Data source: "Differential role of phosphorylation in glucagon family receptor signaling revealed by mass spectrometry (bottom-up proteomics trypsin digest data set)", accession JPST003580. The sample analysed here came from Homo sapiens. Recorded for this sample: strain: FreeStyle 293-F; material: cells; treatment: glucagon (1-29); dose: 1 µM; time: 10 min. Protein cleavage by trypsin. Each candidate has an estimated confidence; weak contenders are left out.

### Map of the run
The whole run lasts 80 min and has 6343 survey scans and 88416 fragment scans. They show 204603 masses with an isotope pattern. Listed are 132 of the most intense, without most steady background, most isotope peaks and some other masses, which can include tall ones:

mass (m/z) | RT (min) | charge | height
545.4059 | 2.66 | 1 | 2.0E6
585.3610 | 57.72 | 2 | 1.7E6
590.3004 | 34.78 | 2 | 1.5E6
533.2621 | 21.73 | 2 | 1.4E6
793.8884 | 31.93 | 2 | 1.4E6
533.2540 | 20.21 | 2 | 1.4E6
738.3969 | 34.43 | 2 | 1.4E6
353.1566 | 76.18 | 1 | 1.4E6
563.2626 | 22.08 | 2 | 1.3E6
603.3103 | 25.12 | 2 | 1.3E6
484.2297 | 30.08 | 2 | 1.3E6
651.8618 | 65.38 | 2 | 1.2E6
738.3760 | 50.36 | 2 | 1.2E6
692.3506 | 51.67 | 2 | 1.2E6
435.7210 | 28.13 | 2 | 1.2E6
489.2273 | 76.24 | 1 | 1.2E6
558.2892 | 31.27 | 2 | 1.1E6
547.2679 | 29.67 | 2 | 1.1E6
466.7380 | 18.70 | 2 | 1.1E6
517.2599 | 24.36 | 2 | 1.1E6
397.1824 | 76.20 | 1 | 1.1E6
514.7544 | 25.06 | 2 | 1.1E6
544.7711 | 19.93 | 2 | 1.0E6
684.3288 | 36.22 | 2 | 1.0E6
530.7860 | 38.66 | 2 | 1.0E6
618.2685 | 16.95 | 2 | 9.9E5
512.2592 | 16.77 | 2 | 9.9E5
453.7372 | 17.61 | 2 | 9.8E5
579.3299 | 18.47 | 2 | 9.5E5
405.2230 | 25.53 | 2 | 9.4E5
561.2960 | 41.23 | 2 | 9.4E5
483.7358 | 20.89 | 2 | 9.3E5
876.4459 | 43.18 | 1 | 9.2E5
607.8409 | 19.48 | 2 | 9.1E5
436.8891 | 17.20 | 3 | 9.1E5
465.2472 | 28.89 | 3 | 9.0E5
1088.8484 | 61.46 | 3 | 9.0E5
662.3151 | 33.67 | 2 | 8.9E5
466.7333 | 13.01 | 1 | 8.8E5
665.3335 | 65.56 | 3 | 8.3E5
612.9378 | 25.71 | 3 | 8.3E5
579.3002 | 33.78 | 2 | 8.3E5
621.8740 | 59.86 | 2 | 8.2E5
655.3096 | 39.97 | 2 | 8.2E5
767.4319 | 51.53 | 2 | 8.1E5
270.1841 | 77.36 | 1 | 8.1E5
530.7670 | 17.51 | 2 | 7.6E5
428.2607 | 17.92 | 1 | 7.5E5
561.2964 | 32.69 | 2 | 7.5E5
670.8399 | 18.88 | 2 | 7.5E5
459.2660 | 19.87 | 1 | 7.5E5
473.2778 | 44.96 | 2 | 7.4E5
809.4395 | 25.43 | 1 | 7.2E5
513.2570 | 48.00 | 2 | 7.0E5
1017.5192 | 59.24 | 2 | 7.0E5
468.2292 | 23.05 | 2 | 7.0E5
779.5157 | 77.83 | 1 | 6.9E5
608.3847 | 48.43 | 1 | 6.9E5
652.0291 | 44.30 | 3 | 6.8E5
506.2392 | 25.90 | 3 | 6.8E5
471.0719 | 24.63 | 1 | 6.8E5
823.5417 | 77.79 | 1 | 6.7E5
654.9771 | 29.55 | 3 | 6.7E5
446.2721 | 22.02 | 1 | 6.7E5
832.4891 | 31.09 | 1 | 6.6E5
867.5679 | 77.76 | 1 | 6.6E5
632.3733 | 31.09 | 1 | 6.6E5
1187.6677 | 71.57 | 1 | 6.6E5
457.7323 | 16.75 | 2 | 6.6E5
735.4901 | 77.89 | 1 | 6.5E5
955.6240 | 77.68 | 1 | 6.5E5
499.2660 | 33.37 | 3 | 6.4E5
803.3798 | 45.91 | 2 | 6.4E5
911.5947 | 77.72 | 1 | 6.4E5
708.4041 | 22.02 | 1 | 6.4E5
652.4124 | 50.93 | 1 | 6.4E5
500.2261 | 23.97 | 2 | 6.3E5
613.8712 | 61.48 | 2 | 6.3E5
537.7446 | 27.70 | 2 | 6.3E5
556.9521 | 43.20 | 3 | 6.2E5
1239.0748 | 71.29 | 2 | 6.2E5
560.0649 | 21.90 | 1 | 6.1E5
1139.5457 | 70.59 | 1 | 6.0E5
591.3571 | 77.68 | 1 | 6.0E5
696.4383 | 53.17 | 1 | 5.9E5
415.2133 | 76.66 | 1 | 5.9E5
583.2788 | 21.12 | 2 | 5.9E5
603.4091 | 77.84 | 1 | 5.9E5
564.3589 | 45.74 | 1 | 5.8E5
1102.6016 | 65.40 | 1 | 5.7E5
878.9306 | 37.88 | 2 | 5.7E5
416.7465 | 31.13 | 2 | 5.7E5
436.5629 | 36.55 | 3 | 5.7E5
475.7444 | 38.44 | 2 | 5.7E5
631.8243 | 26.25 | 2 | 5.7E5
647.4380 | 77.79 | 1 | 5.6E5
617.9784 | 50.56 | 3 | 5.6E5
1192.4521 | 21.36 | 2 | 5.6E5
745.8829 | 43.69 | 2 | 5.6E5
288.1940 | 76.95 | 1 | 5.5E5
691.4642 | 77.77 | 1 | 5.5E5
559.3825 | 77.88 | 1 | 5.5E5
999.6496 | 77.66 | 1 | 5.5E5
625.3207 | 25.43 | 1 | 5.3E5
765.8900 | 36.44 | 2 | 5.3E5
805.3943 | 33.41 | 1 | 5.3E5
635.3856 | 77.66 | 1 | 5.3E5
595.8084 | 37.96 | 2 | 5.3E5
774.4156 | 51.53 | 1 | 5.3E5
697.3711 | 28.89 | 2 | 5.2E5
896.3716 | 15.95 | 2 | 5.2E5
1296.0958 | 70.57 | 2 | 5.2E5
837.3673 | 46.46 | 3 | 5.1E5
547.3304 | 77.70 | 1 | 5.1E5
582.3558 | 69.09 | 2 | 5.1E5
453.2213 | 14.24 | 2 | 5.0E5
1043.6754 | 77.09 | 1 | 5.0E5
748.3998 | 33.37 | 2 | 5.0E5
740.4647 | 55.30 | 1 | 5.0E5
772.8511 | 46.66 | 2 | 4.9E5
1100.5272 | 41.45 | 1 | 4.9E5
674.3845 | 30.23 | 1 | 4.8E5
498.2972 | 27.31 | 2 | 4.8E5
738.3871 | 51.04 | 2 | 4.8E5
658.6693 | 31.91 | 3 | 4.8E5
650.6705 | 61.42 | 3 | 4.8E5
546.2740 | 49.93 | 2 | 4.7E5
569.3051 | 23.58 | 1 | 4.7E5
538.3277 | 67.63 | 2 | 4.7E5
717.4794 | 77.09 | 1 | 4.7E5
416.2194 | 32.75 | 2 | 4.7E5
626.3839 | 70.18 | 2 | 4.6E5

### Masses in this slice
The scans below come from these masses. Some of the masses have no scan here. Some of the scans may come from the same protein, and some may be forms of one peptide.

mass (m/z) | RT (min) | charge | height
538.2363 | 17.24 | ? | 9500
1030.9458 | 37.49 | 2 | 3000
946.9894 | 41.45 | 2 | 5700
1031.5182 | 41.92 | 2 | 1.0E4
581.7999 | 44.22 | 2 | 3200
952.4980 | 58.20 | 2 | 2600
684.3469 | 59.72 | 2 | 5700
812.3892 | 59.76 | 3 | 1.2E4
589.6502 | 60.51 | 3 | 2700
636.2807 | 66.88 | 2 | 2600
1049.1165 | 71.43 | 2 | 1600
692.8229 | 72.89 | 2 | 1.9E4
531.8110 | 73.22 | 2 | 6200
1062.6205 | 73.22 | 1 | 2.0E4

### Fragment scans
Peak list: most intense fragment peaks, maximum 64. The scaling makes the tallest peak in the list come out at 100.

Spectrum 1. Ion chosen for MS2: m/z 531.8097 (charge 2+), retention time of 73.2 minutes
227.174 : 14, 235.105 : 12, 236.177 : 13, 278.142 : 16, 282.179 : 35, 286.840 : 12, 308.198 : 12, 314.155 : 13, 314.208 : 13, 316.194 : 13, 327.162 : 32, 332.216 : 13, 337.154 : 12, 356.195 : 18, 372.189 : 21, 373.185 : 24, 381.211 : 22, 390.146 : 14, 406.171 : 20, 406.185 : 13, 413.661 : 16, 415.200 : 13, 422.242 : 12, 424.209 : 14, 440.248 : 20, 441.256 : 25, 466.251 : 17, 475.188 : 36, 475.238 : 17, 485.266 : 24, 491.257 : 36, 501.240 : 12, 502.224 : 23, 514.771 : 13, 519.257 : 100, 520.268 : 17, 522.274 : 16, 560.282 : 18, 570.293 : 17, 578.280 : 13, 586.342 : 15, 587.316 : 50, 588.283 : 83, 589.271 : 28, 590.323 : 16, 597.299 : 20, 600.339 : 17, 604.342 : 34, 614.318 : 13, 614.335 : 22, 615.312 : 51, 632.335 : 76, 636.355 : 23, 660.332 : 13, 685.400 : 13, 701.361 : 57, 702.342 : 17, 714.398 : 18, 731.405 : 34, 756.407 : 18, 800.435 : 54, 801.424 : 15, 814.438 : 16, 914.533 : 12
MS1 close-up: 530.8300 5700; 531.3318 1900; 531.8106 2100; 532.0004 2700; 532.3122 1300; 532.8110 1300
Proposed sequence: FSGNLLVSLL
Probability: 98%
From: Protein transport protein Sec61 subunit alpha isoform 1 (SEC61A1, P61619)
What each peak is:
ion	m/z
y2-H2O	227.174
b2	235.105
y3-H2O	314.208
y3	332.216
int. SGNL	372.189
b4	406.171
a5	491.257
b5-H2O	501.240
b5-NH3	502.224
b5	519.257
a6	604.342
b6-H2O	614.335
b6-NH3	615.312
b6	632.335
b7	731.405
b8-H2O	800.435
b8-NH3	801.424

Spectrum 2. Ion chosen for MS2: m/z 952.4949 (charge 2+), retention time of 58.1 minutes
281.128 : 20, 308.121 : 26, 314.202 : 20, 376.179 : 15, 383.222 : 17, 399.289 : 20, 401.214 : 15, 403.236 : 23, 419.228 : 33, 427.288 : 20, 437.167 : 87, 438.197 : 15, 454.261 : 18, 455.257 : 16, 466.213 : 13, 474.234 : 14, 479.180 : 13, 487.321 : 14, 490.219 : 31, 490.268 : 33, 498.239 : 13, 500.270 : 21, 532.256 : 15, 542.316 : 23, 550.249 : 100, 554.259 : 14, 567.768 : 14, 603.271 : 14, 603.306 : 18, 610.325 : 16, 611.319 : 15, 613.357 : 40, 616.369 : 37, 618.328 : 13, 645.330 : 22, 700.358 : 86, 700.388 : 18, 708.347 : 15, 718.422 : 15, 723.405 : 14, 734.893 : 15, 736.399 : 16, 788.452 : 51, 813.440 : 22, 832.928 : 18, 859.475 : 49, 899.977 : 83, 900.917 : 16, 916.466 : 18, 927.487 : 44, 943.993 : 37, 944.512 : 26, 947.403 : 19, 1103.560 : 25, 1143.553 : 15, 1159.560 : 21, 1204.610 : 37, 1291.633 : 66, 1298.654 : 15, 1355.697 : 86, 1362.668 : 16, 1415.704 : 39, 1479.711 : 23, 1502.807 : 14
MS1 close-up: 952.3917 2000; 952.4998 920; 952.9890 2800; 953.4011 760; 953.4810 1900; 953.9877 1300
Proposed sequence: SLLLDASTDEAATENILK
Probability: 99%
From: Protein MON2 homolog (MON2, Q7Z3U7)
What each peak is:
ion	m/z
b3	314.202
b4	427.288
y4	487.321
b5	542.316
b6	613.357
y5	616.369
b7	700.388
y7	788.452
y8	859.475
y17-H2O++	899.977
b9	916.466
prec-NH3++	943.993
y10	1103.560
y11	1204.610
y12	1291.633
y13	1362.668

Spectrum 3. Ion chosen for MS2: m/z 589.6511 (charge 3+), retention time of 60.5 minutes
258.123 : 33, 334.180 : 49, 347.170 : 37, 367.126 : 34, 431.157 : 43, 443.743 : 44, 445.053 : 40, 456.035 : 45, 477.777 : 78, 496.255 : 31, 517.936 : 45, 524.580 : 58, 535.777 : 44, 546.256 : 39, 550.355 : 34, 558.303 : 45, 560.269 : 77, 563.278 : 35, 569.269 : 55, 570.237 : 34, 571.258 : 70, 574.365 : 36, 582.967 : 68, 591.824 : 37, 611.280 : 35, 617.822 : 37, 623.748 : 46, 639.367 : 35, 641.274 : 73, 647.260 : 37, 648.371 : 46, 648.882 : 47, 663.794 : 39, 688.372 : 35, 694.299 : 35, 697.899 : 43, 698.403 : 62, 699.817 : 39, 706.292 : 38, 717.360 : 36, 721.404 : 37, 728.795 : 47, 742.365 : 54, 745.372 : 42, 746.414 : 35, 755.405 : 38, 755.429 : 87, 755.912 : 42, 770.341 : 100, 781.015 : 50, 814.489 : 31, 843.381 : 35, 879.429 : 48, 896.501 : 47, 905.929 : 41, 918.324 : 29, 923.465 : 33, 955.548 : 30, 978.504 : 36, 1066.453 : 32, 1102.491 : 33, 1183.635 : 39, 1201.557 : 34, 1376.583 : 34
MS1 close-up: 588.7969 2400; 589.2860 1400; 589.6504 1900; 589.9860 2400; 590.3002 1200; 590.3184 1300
Proposed sequence: AWDVLLDHIQSAALSK
Probability: 90%
From: Protein MON2 homolog (MON2, Q7Z3U7)
What each peak is:
ion	m/z
b2	258.123
y9++	477.777
y11++	591.824
y12-H2O++	639.367
y12++	648.371
y13++	697.899
y13++ M+1	698.403
y14-H2O++	746.414
y14++	755.429

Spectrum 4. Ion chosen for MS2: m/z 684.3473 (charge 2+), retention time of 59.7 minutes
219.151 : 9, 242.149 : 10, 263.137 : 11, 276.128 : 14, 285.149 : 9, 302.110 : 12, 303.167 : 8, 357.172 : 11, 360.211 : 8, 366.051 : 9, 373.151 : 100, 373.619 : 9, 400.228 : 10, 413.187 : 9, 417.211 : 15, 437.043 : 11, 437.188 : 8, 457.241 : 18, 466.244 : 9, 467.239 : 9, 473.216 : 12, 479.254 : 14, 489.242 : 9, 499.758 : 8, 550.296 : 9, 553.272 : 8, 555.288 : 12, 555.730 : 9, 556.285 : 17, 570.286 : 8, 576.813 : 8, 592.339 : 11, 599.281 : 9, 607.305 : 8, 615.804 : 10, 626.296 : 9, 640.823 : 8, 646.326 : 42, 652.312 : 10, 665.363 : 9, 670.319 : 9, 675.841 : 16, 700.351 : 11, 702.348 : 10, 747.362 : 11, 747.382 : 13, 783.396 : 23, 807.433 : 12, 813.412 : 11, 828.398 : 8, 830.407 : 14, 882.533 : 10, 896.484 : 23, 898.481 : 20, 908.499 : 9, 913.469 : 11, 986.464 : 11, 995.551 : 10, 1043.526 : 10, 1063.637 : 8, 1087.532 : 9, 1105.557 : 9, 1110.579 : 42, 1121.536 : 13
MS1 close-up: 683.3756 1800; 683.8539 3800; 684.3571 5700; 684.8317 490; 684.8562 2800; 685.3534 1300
Proposed sequence: AWDVLLDHIQSA
Probability: 99%
From: Protein MON2 homolog (MON2, Q7Z3U7)
What each peak is:
ion	m/z
b3	373.151
int. HIQS	466.244
y5	555.288
y6	670.319
prec-NH3++	675.841
y7	783.396
b7	813.412
y8	896.484
y9	995.551
y10	1110.579

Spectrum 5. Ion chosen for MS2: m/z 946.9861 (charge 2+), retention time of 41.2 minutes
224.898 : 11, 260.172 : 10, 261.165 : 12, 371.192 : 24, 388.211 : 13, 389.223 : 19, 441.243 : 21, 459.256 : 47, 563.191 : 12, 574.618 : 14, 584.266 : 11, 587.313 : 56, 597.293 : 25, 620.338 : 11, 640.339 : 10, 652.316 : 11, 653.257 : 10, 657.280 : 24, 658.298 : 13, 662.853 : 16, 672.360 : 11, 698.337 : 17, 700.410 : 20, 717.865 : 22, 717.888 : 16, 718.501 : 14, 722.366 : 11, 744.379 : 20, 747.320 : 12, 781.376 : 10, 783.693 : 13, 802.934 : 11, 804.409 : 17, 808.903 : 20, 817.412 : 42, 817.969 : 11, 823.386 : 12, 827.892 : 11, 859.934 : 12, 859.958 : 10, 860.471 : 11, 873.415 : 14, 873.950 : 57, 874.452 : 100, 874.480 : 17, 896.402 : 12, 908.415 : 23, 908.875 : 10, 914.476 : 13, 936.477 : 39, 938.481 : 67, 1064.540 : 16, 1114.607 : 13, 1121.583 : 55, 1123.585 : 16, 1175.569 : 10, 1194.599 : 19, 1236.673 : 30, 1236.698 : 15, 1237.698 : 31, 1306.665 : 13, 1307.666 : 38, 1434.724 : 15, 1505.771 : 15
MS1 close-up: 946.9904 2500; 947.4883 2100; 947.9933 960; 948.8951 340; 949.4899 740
Proposed sequence: none found

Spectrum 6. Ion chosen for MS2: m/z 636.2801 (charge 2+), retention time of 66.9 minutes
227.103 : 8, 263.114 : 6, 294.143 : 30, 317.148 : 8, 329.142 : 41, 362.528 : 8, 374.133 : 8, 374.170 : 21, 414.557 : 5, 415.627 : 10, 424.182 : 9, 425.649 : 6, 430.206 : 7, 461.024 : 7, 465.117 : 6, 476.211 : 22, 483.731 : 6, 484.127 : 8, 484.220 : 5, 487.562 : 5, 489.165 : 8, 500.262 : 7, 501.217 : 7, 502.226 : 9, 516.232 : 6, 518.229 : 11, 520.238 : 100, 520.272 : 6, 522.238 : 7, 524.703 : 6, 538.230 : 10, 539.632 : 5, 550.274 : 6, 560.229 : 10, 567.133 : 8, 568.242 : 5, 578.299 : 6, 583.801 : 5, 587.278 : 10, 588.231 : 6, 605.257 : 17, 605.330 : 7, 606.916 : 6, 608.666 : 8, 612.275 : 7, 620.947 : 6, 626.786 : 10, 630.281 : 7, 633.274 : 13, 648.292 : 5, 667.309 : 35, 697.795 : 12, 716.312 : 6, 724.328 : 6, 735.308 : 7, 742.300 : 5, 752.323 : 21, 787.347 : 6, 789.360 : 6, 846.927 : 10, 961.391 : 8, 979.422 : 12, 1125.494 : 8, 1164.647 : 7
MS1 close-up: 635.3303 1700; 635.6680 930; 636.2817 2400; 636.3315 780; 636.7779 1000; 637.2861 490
Proposed sequence: DVNFEFPEFQ
Probability: 99%
From: Small ribosomal subunit protein eS7 (RPS7, P62081)
What each peak is:
ion	m/z
int. PE	227.103
y2	294.143
b3	329.142
int. EFP	374.170
int. FEF	424.182
b4	476.211
y4-H2O	502.226
y4	520.238
int. NFEF	538.230
b5-NH3	588.231
b5	605.257
y5	667.309
a6	724.328
b6-NH3	735.308
b6	752.323
b8-NH3	961.391
b9	1125.494

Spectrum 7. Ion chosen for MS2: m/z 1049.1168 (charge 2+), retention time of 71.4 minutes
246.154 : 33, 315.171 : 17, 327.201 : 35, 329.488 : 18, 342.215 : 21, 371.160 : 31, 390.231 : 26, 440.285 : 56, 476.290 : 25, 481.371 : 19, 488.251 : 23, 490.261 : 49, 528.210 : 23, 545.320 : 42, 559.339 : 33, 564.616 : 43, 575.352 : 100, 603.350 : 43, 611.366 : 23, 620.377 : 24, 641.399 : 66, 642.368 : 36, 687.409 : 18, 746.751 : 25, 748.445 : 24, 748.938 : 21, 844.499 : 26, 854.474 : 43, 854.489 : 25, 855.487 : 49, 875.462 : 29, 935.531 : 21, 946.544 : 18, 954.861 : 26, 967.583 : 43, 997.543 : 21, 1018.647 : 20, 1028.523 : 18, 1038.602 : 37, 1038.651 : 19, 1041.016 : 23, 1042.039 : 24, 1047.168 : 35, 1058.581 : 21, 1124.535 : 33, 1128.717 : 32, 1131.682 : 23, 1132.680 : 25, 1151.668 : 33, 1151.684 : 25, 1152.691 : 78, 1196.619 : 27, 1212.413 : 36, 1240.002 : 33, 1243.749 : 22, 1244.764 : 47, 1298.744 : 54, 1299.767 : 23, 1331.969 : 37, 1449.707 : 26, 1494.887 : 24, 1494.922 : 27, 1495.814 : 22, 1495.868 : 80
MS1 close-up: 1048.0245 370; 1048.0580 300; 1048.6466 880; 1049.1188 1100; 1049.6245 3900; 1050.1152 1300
Proposed sequence: VIGGLYPVFLAIPVNGGLAAR
Probability: 90%
From: Transmembrane protein 126A (TMEM126A, Q9H061)
What each peak is:
ion	m/z
y2	246.154
b4	327.201
b5	440.285
a6	575.352
b6	603.350
y9	854.489
b9	946.544
y10	967.583
y11	1038.602
y12	1151.684
b12	1243.749
y13	1298.744
y15	1494.887

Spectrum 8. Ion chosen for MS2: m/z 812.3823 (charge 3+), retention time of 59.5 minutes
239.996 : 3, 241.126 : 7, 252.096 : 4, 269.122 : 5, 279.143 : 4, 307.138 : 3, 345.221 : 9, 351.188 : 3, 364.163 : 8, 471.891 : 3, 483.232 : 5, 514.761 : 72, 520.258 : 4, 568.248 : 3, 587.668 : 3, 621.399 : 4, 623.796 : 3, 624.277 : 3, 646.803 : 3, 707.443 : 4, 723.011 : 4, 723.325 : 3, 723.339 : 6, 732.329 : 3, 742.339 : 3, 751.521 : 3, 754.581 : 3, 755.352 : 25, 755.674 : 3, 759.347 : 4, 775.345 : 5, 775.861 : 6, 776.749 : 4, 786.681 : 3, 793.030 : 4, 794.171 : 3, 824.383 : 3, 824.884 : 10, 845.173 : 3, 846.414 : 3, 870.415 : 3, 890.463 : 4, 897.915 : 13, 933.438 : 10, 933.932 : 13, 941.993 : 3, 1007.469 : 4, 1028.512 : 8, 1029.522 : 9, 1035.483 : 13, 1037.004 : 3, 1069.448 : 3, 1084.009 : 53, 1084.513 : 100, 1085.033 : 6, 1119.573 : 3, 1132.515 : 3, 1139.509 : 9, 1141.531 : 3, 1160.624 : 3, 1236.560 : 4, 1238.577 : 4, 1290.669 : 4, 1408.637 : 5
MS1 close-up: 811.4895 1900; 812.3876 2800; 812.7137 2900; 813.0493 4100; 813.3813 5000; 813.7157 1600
Proposed sequence: [Carbamidomethyl]-NPPGFAFVEFEDPRDAEDAVR
Probability: 30%
From: Serine/arginine-rich splicing factor 7 (SRSF7, Q16629), if the peptide is right
What each peak is:
ion	m/z
a2	241.126
b2-NH3	252.096
b2	269.122
y3	345.221
y9++	514.761
int. PGFAF	520.258
b6-NH3	624.277
y19+++	723.011
y19+++ M+1	723.339
y20+++	755.352
y7	775.345
y14++	824.383
b8-NH3	870.415
y15++	897.915
y16++	933.438
y16++ M+1	933.932
y9	1028.512
y9 M+1	1029.522
y18++	1035.483
y19++	1084.009
y19++ M+1	1084.513
y20++	1132.515

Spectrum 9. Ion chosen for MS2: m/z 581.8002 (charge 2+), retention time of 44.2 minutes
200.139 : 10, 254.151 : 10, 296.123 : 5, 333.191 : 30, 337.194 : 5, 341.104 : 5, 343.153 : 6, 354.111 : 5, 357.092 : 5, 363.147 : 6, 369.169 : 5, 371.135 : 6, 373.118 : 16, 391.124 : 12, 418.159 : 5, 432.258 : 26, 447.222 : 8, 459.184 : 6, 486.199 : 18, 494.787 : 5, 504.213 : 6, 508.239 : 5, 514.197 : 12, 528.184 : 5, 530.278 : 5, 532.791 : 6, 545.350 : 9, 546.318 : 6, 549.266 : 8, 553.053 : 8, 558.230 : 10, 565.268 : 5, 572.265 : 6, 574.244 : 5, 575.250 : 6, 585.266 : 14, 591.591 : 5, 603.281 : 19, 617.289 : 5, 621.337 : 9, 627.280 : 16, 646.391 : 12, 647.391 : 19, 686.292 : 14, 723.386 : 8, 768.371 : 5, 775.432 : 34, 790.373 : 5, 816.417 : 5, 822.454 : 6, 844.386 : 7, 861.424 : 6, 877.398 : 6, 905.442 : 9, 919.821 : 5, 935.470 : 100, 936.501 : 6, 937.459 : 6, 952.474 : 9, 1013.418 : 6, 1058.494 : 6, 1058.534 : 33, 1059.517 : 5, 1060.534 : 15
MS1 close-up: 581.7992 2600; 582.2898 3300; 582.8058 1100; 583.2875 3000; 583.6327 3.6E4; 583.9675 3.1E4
Proposed sequence: NIC[Carbamidomethyl]ETIVWK
Probability: 99%
From: Protein transport protein Sec61 subunit alpha isoform 1 (SEC61A1, P61619) (or a close relative)
What each peak is:
ion	m/z
a2	200.139
y2	333.191
b3-NH3	371.135
int. C[Carbamidomethyl]ET-H2O	373.118
int. C[Carbamidomethyl]ET	391.124
y3	432.258
int. IC[Carbamidomethyl]ET	504.213
y4	545.350
y5	646.391
y6	775.432
y7	935.470

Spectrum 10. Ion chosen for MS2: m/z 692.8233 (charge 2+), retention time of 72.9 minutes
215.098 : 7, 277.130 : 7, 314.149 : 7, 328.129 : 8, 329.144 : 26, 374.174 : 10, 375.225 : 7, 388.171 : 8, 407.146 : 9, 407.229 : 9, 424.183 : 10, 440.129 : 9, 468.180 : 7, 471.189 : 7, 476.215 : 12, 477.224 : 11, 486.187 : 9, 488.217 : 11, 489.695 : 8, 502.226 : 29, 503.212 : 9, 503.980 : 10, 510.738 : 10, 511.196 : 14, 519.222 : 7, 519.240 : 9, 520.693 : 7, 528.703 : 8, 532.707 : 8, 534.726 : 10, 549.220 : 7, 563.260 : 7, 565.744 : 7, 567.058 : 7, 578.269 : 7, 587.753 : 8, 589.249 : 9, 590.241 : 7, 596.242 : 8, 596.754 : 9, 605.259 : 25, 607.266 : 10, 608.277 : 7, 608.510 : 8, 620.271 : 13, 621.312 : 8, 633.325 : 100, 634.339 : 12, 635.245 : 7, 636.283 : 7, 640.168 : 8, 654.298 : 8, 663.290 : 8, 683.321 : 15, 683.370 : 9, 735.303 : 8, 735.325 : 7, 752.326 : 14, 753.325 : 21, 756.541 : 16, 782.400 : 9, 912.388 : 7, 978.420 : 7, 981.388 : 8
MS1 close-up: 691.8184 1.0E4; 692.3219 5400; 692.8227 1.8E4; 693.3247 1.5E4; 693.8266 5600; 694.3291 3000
Relative to scan 6, the neutral mass is about 113.09 Da heavier. Shared peaks include scan 6's b3, b4, b5 and b6. Shifted by that mass: that scan's y2 to 407.229 (y3 here), y4 to 633.325 (y5 here).
Proposed sequence: DVNFEFPEFQL
Probability: 99%
From: Small ribosomal subunit protein eS7 (RPS7, P62081)
What each peak is:
ion	m/z
b3	329.144
int. EFP	374.174
y3	407.229
b4	476.215
int. PEFQ	502.226
int. EFPE	503.212
b5	605.259
y5	633.325
b6-NH3	735.303
b6	752.326
b8	978.420

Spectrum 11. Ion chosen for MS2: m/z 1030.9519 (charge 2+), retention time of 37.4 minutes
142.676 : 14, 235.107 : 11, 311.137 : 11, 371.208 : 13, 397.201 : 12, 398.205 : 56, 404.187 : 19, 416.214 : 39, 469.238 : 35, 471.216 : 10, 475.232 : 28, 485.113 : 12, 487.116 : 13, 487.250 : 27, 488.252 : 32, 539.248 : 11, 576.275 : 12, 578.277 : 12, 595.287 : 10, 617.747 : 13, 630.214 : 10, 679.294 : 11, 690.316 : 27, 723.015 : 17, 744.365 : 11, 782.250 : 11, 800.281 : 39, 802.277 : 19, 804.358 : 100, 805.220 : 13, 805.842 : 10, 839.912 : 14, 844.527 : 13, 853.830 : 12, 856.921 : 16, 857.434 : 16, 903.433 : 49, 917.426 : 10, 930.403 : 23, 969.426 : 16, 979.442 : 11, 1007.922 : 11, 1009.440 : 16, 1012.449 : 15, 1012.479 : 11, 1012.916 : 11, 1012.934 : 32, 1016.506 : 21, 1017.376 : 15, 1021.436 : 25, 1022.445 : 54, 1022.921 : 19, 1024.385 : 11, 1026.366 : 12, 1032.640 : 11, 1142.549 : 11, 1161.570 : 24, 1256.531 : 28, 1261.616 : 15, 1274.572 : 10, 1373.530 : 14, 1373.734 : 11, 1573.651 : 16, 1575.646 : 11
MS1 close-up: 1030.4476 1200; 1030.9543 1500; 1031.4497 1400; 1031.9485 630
Proposed sequence: not identified

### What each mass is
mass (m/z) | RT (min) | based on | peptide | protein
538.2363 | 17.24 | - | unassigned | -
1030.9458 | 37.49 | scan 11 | unassigned | -
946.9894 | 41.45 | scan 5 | unassigned | -
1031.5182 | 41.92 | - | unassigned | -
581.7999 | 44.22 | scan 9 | NIC[Carbamidomethyl]ETIVWK | SEC61A1 (or a close relative)
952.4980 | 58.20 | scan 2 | SLLLDASTDEAATENILK | MON2
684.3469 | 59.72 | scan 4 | AWDVLLDHIQSA | MON2
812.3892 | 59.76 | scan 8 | [Carbamidomethyl]-NPPGFAFVEFEDPRDAEDAVR (only a guess) | SRSF7, if the peptide is right
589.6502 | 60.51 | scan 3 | AWDVLLDHIQSAALSK | MON2
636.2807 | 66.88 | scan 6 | DVNFEFPEFQ | RPS7
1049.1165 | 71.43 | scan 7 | VIGGLYPVFLAIPVNGGLAAR | TMEM126A
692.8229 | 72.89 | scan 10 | DVNFEFPEFQL | RPS7
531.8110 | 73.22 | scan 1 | FSGNLLVSLL | SEC61A1
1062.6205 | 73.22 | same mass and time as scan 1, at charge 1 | FSGNLLVSLL | SEC61A1

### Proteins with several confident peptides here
- Scans 1 and 9: 2 peptides of Protein transport protein Sec61 subunit alpha isoform 1 (SEC61A1, P61619). These scans cover residues 186-194 and 312-321 of its 476 residues. 1 of the peptides could also come from a close relative.
- Scans 2, 3 and 4: 3 peptides of Protein MON2 homolog (MON2, Q7Z3U7). These scans cover residues 566-583 and 1142-1157 of its 1717 residues.
- Scans 6 and 10: 2 peptides of Small ribosomal subunit protein eS7 (RPS7, P62081). These scans cover residues 184-194 of its 194 residues.